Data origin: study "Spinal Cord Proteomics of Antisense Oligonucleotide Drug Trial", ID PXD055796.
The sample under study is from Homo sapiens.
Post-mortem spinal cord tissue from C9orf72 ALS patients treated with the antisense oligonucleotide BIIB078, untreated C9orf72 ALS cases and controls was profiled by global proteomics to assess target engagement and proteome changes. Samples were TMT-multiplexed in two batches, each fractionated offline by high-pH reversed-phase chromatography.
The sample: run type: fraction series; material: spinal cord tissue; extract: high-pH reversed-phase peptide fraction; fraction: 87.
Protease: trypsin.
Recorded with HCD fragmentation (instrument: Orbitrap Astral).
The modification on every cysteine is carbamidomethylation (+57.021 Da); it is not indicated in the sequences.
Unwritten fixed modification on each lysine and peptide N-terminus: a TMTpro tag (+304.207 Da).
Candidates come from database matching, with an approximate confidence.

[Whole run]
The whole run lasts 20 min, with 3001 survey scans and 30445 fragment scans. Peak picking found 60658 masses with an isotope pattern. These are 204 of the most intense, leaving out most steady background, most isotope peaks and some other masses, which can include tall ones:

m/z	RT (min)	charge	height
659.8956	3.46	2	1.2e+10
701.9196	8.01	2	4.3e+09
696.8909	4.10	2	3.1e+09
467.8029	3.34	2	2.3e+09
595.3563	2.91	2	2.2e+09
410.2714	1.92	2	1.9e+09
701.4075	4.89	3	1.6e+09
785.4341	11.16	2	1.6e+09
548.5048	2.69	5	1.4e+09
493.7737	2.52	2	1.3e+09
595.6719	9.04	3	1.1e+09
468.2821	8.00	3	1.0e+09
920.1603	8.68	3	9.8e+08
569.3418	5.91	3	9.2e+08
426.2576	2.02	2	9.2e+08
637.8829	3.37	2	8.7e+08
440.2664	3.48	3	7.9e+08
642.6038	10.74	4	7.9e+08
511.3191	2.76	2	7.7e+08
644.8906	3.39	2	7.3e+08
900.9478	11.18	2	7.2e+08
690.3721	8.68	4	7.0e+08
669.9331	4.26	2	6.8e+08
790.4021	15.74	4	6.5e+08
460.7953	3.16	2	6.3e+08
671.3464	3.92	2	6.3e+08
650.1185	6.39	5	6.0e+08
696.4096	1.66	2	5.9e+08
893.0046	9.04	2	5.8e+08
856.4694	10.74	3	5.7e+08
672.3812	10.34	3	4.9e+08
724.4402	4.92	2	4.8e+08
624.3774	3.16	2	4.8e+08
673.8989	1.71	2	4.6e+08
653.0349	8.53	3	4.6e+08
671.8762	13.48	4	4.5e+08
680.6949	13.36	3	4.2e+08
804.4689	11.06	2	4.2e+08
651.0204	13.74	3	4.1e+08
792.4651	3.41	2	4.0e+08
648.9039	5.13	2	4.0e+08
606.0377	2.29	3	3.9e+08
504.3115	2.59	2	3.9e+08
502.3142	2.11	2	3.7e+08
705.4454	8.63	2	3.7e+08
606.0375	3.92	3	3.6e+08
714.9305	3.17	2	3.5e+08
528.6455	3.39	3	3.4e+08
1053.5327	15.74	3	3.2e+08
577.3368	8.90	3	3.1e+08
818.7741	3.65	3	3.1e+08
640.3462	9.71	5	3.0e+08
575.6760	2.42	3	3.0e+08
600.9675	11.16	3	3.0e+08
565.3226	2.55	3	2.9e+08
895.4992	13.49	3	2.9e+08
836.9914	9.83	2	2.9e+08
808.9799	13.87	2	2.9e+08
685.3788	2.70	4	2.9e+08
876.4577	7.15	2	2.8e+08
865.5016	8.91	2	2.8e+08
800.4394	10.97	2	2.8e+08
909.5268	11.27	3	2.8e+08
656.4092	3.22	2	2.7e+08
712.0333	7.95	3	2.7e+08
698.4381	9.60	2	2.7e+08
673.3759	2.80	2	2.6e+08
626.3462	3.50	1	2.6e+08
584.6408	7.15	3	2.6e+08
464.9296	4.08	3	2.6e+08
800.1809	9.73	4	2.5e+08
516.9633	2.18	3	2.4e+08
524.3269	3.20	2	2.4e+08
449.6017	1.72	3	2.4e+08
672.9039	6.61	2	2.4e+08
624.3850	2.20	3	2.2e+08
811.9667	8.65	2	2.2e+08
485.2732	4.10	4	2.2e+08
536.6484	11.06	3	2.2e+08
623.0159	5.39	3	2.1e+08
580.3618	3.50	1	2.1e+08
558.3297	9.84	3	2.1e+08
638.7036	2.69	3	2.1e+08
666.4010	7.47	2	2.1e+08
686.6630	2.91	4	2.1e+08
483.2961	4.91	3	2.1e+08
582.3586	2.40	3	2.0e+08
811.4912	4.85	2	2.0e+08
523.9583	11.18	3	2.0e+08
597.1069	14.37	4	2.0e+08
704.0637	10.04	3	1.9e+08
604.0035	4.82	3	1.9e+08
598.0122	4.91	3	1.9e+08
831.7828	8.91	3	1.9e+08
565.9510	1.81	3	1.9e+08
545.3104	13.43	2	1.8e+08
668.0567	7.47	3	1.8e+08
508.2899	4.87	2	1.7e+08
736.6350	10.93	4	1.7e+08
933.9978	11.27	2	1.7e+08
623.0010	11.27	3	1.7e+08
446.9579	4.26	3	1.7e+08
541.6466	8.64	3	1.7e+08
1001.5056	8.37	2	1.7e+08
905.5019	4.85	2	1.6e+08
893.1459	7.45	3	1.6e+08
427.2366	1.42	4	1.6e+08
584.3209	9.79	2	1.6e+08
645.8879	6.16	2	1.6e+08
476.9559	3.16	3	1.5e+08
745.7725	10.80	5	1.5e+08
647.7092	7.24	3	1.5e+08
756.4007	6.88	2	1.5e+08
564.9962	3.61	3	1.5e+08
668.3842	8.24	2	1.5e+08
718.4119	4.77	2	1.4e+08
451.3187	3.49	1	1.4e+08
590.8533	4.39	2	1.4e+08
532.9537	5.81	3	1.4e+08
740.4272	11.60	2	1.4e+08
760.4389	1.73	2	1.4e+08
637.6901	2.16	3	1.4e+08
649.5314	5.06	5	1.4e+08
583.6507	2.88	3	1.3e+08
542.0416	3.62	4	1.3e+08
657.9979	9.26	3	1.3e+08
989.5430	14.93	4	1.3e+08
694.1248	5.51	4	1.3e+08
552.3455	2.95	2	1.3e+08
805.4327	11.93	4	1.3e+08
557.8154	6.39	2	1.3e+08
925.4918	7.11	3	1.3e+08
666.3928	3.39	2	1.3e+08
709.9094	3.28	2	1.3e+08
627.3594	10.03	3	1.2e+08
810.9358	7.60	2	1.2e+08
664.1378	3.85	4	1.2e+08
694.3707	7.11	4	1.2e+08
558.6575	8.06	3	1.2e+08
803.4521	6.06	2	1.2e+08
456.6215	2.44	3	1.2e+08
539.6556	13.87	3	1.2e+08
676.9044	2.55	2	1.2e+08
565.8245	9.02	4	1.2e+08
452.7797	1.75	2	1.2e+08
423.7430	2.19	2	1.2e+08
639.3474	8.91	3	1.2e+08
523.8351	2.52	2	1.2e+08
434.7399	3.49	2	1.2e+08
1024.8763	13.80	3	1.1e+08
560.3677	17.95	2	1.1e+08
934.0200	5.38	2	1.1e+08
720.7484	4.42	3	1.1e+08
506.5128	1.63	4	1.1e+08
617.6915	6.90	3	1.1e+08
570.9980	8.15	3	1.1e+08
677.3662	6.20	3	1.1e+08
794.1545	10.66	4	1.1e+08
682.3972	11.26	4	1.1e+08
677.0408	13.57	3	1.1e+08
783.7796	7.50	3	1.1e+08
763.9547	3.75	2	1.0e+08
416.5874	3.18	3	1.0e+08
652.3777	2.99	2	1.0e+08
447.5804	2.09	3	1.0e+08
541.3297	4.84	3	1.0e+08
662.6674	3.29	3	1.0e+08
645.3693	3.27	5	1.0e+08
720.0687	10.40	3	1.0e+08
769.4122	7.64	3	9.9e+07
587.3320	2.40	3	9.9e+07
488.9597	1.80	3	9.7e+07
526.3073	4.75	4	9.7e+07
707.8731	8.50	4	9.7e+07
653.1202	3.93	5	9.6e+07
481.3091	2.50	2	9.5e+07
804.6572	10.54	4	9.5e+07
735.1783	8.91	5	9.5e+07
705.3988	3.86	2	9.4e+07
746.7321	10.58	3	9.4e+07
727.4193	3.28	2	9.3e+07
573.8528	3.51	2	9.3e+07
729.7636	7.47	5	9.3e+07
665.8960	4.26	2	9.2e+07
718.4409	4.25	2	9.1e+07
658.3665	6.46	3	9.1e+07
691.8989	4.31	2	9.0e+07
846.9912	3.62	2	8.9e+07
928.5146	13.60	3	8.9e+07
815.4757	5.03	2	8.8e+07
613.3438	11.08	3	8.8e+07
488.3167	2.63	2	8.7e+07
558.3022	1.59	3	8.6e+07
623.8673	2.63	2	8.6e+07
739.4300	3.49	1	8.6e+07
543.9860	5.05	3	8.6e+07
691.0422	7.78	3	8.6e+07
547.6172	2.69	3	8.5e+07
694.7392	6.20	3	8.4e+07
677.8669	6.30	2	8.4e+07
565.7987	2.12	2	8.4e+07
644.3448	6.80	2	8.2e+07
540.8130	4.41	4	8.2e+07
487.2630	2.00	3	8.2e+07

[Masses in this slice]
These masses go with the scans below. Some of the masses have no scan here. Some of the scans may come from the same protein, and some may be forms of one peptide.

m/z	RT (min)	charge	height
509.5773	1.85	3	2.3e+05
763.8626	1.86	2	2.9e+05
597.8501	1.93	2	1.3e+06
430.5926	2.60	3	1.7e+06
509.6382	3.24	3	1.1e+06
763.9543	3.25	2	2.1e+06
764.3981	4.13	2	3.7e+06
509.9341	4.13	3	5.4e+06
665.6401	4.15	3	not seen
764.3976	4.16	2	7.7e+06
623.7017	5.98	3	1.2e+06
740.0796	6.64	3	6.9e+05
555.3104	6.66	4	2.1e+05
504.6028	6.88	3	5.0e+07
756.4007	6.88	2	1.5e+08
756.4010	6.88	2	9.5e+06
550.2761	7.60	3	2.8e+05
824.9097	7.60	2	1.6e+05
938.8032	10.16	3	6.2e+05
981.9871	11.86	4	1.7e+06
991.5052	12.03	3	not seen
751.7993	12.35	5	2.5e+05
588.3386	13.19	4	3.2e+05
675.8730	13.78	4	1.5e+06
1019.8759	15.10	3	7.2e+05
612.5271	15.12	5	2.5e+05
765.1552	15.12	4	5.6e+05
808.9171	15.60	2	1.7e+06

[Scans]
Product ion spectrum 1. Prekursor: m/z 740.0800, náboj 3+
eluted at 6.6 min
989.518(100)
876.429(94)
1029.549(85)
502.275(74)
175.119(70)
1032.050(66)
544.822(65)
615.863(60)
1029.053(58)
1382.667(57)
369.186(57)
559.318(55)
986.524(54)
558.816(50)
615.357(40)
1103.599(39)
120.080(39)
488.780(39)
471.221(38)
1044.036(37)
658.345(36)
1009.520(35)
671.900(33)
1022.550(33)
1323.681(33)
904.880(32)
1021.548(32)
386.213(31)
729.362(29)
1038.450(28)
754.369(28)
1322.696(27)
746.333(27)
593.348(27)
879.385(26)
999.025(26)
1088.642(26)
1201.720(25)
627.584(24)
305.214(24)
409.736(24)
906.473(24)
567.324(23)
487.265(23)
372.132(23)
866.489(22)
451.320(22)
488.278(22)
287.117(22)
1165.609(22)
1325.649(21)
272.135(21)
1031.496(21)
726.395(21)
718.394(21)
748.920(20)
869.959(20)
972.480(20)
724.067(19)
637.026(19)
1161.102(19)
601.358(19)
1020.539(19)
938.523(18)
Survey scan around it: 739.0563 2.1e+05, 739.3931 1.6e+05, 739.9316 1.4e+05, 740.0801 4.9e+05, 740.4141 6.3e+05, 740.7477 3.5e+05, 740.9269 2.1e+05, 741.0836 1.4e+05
Potential peptides:
1. VREEGQLILFQNTPNR, 0.99
Assigned peaks:
- 120.080: imm(F)
- 175.119: y1
- 272.135: y2-NH3
- 305.214: whole tag
- 369.186: y3-NH3
- 386.213: y3
- 409.736: b4++
- 487.265: y4
- 502.275: b6++
- 558.816: b7++
- 559.318: b7++ M+1
- 615.357: b8++
- 615.863: b8++ M+1
- 671.900: b9++
- 729.362: y6
- 866.489: b12++
- 876.429: y7
- 972.480: y8-NH3
- 986.524: b6-NH3
- 989.518: y8
- 1022.550: b15++

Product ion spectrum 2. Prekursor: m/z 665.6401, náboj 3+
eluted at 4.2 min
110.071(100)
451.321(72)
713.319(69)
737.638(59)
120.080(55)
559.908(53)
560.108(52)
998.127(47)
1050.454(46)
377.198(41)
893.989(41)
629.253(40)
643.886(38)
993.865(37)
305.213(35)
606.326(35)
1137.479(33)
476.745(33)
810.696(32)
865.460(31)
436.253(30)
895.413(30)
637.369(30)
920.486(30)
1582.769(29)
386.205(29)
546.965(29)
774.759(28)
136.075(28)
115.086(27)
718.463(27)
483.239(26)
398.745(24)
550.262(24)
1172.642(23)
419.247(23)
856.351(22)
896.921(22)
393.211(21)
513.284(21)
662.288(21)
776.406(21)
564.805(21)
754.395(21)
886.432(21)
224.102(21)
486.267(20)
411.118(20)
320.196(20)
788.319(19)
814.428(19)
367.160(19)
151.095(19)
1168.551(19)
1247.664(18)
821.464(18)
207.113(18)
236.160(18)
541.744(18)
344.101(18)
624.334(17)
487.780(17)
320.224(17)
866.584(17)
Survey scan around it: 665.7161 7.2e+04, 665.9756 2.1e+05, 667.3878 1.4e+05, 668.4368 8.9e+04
Potential peptides:
1. SMTFSSSSYSSSGYGR, 0.80
Assigned peaks:
- 120.080: imm(F)
- 136.075: imm(Y)
- 305.213: whole tag
- 606.326: b3-H2O
- 624.334: b3
- 713.319: y7
- 1050.454: y10
- 1137.479: y11

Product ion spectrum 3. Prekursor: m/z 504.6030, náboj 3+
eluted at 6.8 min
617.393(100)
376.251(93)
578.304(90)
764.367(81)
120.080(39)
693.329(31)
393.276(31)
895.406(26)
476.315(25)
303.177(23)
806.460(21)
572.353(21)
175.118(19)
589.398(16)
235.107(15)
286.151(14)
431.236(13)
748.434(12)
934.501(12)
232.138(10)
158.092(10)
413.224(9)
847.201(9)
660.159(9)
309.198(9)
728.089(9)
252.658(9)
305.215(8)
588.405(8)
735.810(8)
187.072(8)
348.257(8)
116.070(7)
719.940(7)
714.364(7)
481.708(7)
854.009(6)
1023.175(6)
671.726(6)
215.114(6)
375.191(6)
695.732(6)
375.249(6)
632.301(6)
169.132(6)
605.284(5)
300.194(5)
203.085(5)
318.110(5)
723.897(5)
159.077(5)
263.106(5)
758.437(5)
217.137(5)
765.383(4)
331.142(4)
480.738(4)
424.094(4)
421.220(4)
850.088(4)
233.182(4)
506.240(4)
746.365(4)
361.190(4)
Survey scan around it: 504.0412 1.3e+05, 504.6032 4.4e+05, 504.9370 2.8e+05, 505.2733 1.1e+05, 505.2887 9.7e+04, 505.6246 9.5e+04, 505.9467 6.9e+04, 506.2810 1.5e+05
Potential peptides:
1. AQLMADFQAGR, 0.99
Assigned peaks:
- 120.080: imm(F)
- 158.092: y1-NH3
- 159.077: AD-CO internal
- 175.118: y1
- 187.072: AD internal
- 203.085: MA internal
- 215.114: y2-NH3
- 232.138: y2
- 286.151: y3-NH3
- 303.177: y3
- 305.215: whole tag
- 318.110: MAD internal
- 348.257: a1
- 376.251: b1
- 413.224: y4-H2O
- 431.236: y4
- 476.315: a2
- 578.304: y5
- 589.398: a3
- 617.393: b3
- 693.329: y6
- 748.434: b4
- 764.367: y7
- 895.406: y8
- 934.501: b6

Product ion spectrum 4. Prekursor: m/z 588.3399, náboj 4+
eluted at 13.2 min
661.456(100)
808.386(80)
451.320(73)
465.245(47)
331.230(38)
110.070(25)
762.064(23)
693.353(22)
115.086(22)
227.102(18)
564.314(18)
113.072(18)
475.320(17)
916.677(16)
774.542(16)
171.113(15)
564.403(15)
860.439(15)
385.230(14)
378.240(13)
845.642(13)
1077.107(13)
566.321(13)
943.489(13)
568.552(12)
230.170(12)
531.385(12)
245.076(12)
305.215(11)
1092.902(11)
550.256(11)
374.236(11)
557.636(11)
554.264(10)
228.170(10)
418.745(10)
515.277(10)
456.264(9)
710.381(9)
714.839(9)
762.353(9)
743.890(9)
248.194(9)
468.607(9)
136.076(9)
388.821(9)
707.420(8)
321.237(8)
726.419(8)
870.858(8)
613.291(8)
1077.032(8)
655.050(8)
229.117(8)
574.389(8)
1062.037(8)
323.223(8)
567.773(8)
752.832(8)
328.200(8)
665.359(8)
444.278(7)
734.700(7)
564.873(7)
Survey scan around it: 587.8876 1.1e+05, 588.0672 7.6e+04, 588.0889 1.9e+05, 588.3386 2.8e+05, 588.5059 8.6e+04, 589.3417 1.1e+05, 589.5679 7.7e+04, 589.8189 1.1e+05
Potential peptides:
1. CVEDPETGLRLLPLK picked at isotope +2, 0.90
Assigned peaks:
- 171.113: GL internal
- 227.102: PE internal
- 229.117: VE internal
- 245.076: ED internal
- 305.215: whole tag
- 331.230: y3++
- 451.320: y1
- 465.245: b1
- 564.314: b2
- 564.403: y2
- 661.456: y3
- 665.359: a3
- 693.353: b3
- 774.542: y4
- 808.386: b4

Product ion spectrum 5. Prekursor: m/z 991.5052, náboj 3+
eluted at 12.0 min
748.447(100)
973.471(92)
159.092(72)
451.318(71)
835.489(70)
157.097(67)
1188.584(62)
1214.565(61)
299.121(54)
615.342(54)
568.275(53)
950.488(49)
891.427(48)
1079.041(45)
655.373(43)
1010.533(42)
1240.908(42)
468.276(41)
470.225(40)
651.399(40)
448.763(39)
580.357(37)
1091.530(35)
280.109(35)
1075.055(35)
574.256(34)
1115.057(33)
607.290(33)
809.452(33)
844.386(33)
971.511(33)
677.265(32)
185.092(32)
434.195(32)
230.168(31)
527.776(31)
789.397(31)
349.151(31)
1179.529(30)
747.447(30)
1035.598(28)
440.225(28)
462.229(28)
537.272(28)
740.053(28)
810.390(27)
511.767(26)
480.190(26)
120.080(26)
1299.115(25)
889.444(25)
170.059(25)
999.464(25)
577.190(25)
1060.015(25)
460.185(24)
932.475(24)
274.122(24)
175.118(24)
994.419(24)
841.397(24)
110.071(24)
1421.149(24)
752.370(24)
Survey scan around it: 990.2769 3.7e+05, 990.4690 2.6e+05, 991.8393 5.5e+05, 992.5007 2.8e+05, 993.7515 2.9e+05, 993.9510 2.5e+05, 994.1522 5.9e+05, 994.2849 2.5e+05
Potential peptides:
1. YFGGTEDRLSCFAQTVSPAEK picked at isotope +1, 0.80
2. YFGGTEDRLSCFAQ(deam)TVSPAEK, 0.05
The 1 Da shift has two readings: isotope or deamidation.
Assigned peaks (best match):
- 120.080: imm(F)
- 451.318: y1
- 468.276: b1
- 580.357: y2
- 607.290: b8-NH3++
- 615.342: b2
- 651.399: y3
- 748.447: y4
- 835.489: y5
- 1035.598: y7
- 1060.015: b16-H2O++

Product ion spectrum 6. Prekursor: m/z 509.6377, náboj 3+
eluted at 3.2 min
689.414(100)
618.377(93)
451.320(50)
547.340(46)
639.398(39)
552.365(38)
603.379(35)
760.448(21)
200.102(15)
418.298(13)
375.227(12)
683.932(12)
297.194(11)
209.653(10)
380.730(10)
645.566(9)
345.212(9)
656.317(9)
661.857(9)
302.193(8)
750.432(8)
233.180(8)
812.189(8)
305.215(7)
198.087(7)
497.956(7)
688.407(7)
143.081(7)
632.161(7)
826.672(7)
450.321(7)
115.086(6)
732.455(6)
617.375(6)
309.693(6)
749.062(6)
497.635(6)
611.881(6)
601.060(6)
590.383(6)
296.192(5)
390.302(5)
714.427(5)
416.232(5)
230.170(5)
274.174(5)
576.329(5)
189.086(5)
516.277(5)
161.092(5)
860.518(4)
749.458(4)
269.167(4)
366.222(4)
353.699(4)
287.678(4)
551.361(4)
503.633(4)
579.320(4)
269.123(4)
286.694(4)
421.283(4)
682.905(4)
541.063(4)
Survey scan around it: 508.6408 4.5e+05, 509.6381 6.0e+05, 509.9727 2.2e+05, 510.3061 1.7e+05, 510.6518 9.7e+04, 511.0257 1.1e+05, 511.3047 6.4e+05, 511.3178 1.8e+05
Potential peptides:
1. LEAAAQSTK, 0.99
Assigned peaks:
- 115.086: AA-CO internal
- 143.081: AA internal
- 161.092: ST-CO internal
- 189.086: ST internal
- 200.102: AQ internal
- 305.215: whole tag
- 375.227: y4-H2O++
- 390.302: a1
- 418.298: b1
- 451.320: y1
- 503.633: prec-H2O+++
- 547.340: b2
- 552.365: y2
- 590.383: a3
- 618.377: b3
- 639.398: y3
- 689.414: b4
- 732.455: a5
- 750.432: y4-NH3
- 760.448: b5

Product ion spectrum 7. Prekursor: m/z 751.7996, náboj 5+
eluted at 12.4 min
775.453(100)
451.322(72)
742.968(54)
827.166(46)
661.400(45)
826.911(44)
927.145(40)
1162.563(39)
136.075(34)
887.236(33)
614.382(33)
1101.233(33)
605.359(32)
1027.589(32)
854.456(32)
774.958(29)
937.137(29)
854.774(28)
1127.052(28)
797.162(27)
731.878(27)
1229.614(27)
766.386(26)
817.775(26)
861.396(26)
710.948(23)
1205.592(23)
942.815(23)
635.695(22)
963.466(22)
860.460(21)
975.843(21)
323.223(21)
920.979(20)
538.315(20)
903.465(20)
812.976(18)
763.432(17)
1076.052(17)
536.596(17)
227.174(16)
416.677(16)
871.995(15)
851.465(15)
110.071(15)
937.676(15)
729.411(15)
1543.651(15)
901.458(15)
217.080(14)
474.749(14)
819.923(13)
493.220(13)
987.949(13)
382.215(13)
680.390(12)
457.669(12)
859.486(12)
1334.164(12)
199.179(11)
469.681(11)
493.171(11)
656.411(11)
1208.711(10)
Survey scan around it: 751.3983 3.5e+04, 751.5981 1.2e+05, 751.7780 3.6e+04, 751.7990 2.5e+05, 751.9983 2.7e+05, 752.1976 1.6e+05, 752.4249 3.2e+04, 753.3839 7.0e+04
Potential peptides:
1. KGDGEILVELVQYCHTQMDVTDYK picked at isotope +1, 0.85
Assigned peaks:
- 110.071: imm(H)
- 136.075: imm(Y)
- 451.322: y1
- 614.382: y2
- 661.400: b7++
- 729.411: y3
- 775.453: b9++
- 817.775: b16+++
- 860.460: b17+++
- 987.949: y13-H2O++
- 1208.711: b6

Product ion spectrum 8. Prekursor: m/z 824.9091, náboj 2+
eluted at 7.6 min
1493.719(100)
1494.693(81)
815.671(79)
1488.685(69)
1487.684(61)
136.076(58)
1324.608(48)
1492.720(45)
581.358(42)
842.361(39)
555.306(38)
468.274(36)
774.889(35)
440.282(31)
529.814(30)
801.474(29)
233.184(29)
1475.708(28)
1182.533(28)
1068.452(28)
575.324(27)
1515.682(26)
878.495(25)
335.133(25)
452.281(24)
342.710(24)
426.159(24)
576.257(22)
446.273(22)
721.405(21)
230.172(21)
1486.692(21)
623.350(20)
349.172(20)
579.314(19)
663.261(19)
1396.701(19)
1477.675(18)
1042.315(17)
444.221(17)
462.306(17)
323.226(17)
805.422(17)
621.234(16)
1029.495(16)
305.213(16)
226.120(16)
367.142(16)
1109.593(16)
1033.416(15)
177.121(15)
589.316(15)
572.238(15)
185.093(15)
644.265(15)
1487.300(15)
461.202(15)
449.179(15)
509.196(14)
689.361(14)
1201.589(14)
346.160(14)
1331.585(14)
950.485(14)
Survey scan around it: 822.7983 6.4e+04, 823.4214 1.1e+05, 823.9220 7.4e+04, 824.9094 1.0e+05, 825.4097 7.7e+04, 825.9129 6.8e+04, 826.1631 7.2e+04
Potential peptides:
1. YLPEAYCLCR, 0.99
Assigned peaks:
- 136.076: imm(Y)
- 305.213: whole tag
- 440.282: a1
- 468.274: b1
- 581.358: b2
- 842.361: y6
- 878.495: b5
- 1068.452: y8
- 1201.589: b7

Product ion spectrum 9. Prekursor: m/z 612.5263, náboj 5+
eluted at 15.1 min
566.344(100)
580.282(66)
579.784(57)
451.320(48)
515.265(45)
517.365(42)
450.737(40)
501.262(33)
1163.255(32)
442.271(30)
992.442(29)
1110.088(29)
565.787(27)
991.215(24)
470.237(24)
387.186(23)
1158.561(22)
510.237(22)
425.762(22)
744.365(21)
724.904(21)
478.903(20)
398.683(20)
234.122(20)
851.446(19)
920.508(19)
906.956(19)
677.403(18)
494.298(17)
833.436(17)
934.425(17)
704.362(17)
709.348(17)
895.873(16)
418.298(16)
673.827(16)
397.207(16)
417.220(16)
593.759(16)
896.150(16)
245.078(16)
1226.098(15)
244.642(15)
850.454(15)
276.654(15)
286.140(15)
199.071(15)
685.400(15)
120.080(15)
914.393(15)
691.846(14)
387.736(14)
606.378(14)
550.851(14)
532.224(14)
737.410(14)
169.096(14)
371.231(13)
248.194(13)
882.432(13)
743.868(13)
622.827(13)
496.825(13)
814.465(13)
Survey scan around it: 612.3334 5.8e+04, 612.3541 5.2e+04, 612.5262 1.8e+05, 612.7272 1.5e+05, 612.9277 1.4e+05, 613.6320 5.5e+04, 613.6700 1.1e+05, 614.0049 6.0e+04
Potential peptides:
1. HELTDEELQSLFTNFANVVDK picked at isotope +1, 0.90
Assigned peaks:
- 120.080: imm(F)
- 442.271: b1
- 450.737: b5++
- 451.320: y1
- 510.237: FTNF internal
- 515.265: b6++
- 566.344: y2
- 579.784: b7++
- 580.282: b7++ M+1
- 691.846: b9-NH3++
- 743.868: b10++
- 744.365: b10++ M+1
- 1158.561: b7

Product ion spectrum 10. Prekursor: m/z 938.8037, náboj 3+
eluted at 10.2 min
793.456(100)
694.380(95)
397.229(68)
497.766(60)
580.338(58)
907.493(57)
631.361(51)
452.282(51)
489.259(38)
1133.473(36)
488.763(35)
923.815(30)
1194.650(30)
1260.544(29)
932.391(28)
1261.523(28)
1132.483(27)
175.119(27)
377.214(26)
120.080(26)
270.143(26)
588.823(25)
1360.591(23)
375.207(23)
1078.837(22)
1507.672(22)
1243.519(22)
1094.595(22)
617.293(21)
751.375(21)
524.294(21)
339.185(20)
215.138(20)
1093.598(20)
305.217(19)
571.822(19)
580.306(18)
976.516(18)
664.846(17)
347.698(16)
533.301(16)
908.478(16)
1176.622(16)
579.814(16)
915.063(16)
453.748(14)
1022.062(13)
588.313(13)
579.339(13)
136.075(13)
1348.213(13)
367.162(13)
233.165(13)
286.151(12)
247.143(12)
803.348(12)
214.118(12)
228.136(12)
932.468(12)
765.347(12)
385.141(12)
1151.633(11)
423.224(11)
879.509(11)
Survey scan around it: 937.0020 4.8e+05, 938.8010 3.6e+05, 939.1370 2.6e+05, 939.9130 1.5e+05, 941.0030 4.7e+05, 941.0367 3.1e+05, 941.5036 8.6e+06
Potential peptides:
1. FQNVNSVTIFVQSN(-nh3)QGEEETTR, 0.35
2. FQNVNSVTIFVQSNQ(-nh3)GEEETTR, 0.35
Localization is not certain.
Assigned peaks (best match):
- 120.080: imm(F)
- 175.119: y1
- 214.118: NV internal
- 215.138: TI internal
- 228.136: VQ internal
- 247.143: FV internal
- 377.214: y3
- 452.282: b1
- 580.338: b2
- 617.293: y5-H2O
- 694.380: b3
- 793.456: b4
- 803.348: y7-H2O
- 907.493: b5
- 932.391: y8-NH3
- 976.516: b6-H2O
- 1093.598: b7
- 1094.595: b7 M+1
- 1133.473: y10
- 1176.622: b8-H2O
- 1194.650: b8
- 1243.519: y11-H2O
- 1261.523: y11
- 1360.591: y12
- 1507.672: y13

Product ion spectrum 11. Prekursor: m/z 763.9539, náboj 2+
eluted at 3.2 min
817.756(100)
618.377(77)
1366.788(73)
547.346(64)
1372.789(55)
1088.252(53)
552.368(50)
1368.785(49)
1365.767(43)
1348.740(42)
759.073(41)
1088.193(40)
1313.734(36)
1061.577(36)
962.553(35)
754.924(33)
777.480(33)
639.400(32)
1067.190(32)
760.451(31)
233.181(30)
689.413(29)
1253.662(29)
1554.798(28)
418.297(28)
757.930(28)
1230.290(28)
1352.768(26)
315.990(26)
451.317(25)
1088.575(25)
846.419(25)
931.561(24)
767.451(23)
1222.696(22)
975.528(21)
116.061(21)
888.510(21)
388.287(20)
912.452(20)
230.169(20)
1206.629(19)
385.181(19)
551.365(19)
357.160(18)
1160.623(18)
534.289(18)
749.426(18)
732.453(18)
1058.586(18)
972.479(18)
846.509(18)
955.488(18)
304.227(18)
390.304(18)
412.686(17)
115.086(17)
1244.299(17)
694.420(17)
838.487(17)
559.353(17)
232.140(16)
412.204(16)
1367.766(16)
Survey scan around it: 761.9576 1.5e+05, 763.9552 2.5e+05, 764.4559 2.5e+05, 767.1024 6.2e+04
Same neutral mass as scan 6, at another charge and at about the same time. Recurring here: that scan's b1, b2, b3, b4, b5, y1, y2 and y3.
Potential peptides:
1. LEAAAQSTK, 0.99
Assigned peaks:
- 390.304: a1
- 418.297: b1
- 451.317: y1
- 547.346: b2
- 552.368: y2
- 618.377: b3
- 639.400: y3
- 689.413: b4
- 732.453: a5
- 760.451: b5
- 767.451: y4
- 838.487: y5
- 888.510: b6
- 962.553: y7-H2O
- 975.528: b7
- 1058.586: b8-H2O

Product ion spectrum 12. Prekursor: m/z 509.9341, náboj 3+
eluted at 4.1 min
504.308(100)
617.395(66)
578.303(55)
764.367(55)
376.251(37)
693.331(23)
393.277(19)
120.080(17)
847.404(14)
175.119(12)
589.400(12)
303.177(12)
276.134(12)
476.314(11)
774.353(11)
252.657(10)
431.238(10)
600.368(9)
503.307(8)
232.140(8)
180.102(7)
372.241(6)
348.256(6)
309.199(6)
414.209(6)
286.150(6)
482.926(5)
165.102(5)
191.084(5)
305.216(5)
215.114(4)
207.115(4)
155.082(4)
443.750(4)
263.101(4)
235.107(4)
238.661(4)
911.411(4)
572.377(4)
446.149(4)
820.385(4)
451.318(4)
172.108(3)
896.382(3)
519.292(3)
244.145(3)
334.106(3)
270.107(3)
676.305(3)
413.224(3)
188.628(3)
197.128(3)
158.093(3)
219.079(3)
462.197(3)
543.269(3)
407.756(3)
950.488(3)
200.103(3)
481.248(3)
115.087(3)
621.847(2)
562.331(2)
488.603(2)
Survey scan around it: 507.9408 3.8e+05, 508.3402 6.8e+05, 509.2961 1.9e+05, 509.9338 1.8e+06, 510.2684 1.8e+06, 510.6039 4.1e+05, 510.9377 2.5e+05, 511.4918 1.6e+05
Relative to scan 3, this peptide measures about 15.99 Da heavier. Recurring here: that scan's b3, y1, y2, y3, y4, y5, y6 and y7. Moved by the same mass: that scan's b6 to 950.488.
Potential peptides:
1. AQLM(ox)ADFQAGR, 0.99
Assigned peaks:
- 120.080: imm(F)
- 158.093: y1-NH3
- 172.108: QA-CO internal
- 175.119: y1
- 191.084: M(ox)A-CO internal
- 200.103: QA internal
- 215.114: y2-NH3
- 219.079: M(ox)A internal
- 232.140: y2
- 235.107: DF-CO internal
- 263.101: DF internal
- 276.134: FQ internal
- 286.150: y3-NH3
- 303.177: y3
- 305.216: whole tag
- 334.106: M(ox)AD internal
- 348.256: a1
- 376.251: b1
- 413.224: y4-H2O
- 414.209: y4-NH3
- 431.238: y4
- 462.197: ADFQ internal
- 476.314: a2
- 488.603: prec-CH4SO+++
- 504.308: b2
- 578.303: y5
- 589.400: a3
- 600.368: b3-NH3
- 617.395: b3
- 676.305: y6-NH3
- 693.331: y6
- 764.367: y7
- 847.404: y8-CH4SO
- 950.488: b6

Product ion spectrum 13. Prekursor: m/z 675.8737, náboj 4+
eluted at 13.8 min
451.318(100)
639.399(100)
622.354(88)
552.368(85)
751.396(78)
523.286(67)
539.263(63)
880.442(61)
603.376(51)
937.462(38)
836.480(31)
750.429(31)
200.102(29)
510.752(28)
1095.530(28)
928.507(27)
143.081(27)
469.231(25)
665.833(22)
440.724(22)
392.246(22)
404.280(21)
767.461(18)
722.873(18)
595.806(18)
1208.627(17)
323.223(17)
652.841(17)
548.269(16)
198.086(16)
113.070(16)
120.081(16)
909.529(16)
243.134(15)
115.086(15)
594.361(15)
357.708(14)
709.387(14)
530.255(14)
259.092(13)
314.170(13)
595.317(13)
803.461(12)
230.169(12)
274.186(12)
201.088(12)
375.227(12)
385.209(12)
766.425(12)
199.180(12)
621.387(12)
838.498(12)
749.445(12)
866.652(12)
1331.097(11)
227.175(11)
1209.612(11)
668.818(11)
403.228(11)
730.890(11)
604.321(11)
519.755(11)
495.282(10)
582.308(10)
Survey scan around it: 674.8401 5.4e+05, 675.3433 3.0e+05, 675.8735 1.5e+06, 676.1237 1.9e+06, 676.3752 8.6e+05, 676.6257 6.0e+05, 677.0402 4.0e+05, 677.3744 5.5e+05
Potential peptides:
1. SMVEEGTGLRLLEAAAQSTK picked at isotope +1, 0.90
Assigned peaks:
- 115.086: AA-CO internal
- 143.081: AA internal
- 199.180: LL-CO internal
- 200.102: AQ internal
- 201.088: EA internal
- 227.175: LL internal
- 243.134: LE internal
- 259.092: EE internal
- 314.170: LEA internal
- 375.227: y4-H2O++
- 385.209: LEAA internal
- 392.246: b1
- 451.318: y1
- 523.286: b2
- 552.368: y2
- 594.361: a3
- 621.387: y3-H2O
- 622.354: b3
- 639.399: y3
- 730.890: b11-NH3++
- 749.445: y4-H2O
- 750.429: y4-NH3
- 751.396: b4
- 767.461: y4
- 838.498: y5
- 880.442: b5
- 909.529: y6
- 937.462: b6
- 1095.530: b8

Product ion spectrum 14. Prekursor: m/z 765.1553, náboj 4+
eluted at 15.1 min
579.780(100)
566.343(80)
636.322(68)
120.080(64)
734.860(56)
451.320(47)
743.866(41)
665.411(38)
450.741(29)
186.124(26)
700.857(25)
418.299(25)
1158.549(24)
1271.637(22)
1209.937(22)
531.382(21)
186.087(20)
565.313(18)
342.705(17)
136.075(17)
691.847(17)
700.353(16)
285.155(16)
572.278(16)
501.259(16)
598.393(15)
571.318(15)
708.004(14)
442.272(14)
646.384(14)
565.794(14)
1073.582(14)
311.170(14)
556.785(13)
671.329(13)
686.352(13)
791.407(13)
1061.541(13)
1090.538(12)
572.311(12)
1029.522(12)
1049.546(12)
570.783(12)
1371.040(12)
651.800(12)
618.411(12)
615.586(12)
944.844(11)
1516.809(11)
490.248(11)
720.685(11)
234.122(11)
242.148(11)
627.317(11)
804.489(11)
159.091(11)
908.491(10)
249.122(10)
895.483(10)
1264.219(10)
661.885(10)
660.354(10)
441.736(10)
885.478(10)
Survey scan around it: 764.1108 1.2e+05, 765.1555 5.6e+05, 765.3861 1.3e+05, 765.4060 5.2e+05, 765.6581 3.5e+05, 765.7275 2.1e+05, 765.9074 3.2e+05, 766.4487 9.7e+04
Potential peptides:
1. HELTDEELQSLFTNFANVVDK, 0.99
Assigned peaks:
- 120.080: imm(F)
- 186.087: AN internal
- 242.148: LQ internal
- 249.122: FT internal
- 285.155: ANV internal
- 342.705: b3++
- 441.736: b5-H2O++
- 442.272: b1
- 450.741: b5++
- 451.320: y1
- 566.343: y2
- 571.318: b2
- 579.780: b7++
- 627.317: b8-H2O++
- 636.322: b8++
- 665.411: y3
- 700.353: b9++
- 700.857: b9++ M+1
- 734.860: b10-H2O++
- 743.866: b10++
- 791.407: b11-H2O++
- 885.478: y13-NH3++
- 1029.522: b6
- 1090.538: b16++
- 1158.549: b7
- 1271.637: b8

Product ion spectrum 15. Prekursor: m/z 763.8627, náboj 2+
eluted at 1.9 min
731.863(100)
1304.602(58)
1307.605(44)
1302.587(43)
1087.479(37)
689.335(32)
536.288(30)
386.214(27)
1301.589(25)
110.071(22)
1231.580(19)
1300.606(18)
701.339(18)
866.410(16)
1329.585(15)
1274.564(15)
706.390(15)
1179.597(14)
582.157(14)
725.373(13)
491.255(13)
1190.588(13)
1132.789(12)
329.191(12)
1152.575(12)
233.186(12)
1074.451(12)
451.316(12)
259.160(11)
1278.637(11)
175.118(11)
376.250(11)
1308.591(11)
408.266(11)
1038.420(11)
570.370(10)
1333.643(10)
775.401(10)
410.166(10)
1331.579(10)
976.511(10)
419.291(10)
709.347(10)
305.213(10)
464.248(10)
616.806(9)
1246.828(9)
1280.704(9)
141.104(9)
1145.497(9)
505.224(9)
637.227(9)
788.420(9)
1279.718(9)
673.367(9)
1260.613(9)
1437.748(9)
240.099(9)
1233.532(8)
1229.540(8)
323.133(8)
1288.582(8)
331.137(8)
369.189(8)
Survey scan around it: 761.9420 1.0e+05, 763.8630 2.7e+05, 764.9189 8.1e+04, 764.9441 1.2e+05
Potential peptides:
1. ACLGCM(ox)GAGPGR, 0.90
Assigned peaks:
- 175.118: y1
- 305.213: whole tag
- 329.191: y3
- 369.189: y4-NH3
- 376.250: b1
- 386.214: y4
- 536.288: b2
- 706.390: b4
- 731.863: prec-CH4SO++
- 866.410: b5
- 1087.479: y11-CH4SO
- 1231.580: b10-CH4SO

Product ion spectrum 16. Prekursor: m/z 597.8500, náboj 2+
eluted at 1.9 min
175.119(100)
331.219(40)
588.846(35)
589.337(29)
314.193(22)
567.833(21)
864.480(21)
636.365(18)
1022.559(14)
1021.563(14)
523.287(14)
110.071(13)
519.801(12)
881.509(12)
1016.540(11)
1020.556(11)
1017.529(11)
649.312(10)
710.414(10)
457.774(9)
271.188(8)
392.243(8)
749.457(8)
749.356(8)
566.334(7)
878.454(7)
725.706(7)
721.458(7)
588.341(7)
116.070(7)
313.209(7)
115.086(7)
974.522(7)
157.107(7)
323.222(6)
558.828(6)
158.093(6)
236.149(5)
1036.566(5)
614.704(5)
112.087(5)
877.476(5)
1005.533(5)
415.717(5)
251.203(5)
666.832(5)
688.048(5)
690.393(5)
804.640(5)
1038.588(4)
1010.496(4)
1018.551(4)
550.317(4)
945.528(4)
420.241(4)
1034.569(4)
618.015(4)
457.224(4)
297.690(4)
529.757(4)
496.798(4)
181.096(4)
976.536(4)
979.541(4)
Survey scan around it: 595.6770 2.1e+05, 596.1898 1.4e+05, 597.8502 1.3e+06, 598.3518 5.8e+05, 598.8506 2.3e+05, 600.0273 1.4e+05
Potential peptides:
1. SMIIDRR, 0.75
Assigned peaks:
- 112.087: imm(R-NH3)
- 157.107: y1-H2O
- 158.093: y1-NH3
- 175.119: y1
- 313.209: y2-H2O
- 314.193: y2-NH3
- 331.219: y2
- 392.243: b1
- 523.287: b2
- 588.846: prec-H2O++
- 589.337: prec-NH3++
- 636.365: b3
- 721.458: a4
- 749.457: b4
- 864.480: b5

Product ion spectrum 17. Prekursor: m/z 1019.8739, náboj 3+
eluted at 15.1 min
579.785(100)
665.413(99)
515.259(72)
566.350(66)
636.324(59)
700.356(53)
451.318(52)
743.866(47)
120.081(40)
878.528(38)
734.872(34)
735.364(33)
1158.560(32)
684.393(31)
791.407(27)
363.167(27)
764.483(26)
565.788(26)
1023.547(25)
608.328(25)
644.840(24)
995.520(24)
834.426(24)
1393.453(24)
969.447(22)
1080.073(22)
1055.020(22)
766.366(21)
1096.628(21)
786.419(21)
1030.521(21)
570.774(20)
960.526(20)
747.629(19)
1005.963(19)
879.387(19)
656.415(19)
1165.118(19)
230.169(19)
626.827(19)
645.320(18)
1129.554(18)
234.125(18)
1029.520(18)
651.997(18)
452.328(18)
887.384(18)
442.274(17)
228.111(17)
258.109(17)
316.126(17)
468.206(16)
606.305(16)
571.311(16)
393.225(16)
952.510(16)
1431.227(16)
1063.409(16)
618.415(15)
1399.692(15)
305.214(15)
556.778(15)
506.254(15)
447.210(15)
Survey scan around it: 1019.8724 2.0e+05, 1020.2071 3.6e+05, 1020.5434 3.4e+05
The same neutral mass as scan 14, at another charge and at about the same time. Recurring here: scan 14's b7, b7++, b8++, b9++, b10++, y1, y2 and y3.
Potential peptides:
1. HELTDEELQSLFTNFANVVDK, 0.99
Assigned peaks:
- 120.081: imm(F)
- 305.214: whole tag
- 363.167: FTN internal
- 393.225: b4++
- 442.274: b1
- 451.318: y1
- 506.254: b6-H2O++
- 515.259: b6++
- 566.350: y2
- 570.774: b7-H2O++
- 571.311: b2
- 579.785: b7++
- 636.324: b8++
- 656.415: a3
- 665.413: y3
- 684.393: b3
- 700.356: b9++
- 734.872: b10-H2O++
- 735.364: b10-NH3++
- 743.866: b10++
- 764.483: y4
- 791.407: b11-H2O++
- 878.528: y5
- 1029.520: b6
- 1030.521: b6 M+1
- 1055.020: b15++
- 1096.628: y7
- 1158.560: b7
- 1399.692: b9

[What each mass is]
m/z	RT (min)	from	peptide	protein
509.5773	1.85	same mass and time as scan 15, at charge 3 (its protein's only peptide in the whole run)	ACLGCM(ox)GAGPGR	CRELD1 (rests on one peptide)
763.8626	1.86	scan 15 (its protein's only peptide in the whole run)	ACLGCM(ox)GAGPGR	CRELD1 (rests on one peptide)
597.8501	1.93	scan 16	SMIIDRR (uncertain)	PLEC, if the peptide is right
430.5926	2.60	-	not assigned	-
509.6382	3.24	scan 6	LEAAAQSTK	PLEC
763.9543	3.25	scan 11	LEAAAQSTK	PLEC
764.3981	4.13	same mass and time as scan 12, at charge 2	AQLM(ox)ADFQAGR	PLEC
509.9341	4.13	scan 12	AQLM(ox)ADFQAGR	PLEC
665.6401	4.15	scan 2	SMTFSSSSYSSSGYGR (uncertain)	PLEC, if the peptide is right
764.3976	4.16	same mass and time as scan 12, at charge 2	AQLM(ox)ADFQAGR	PLEC
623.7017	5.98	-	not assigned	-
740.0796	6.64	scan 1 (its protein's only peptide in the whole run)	VREEGQLILFQNTPNR	PLA2G6 (rests on one peptide)
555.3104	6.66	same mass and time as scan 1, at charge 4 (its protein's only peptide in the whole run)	VREEGQLILFQNTPNR	PLA2G6 (rests on one peptide)
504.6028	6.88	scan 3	AQLMADFQAGR	PLEC
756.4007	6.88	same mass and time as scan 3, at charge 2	AQLMADFQAGR	PLEC
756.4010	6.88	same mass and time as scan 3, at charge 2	AQLMADFQAGR	PLEC
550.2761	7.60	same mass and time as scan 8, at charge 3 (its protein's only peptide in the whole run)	YLPEAYCLCR	IL17D (rests on one peptide)
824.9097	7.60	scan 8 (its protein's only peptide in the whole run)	YLPEAYCLCR	IL17D (rests on one peptide)
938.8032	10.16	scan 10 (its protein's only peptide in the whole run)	FQNVNSVTIFVQSN(-nh3)QGEEETTR (only a guess)	TXNL1, if the peptide is right (rests on one peptide)
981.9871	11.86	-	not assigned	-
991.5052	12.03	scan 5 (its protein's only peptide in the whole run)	YFGGTEDRLSCFAQTVSPAEK picked at isotope +1 (uncertain)	FSCN1 (rests on one peptide)
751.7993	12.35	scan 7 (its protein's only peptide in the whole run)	KGDGEILVELVQYCHTQMDVTDYK picked at isotope +1	PLA2G6 (rests on one peptide)
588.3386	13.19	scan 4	CVEDPETGLRLLPLK picked at isotope +2	PLEC
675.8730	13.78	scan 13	SMVEEGTGLRLLEAAAQSTK picked at isotope +1	PLEC
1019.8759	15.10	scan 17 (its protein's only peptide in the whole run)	HELTDEELQSLFTNFANVVDK	AFM (rests on one peptide)
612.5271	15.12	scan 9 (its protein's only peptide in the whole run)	HELTDEELQSLFTNFANVVDK picked at isotope +1	AFM (rests on one peptide)
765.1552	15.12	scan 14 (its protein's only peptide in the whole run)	HELTDEELQSLFTNFANVVDK	AFM (rests on one peptide)
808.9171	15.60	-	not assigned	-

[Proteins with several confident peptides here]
- Scans 1 and 7: 2 peptides of 85/88 kDa calcium-independent phospholipase A2 (PLA2G6, O60733). These scans cover residues 38-53 and 162-185 of its 806 residues.
- Scans 3, 4, 6, 11, 12 and 13: 4 peptides of Plectin (PLEC, Q15149). These scans cover residues 3667-3681, 3739-3749 and 4590-4609 of its 4684 residues. Scans 2 and 16 may belong here too.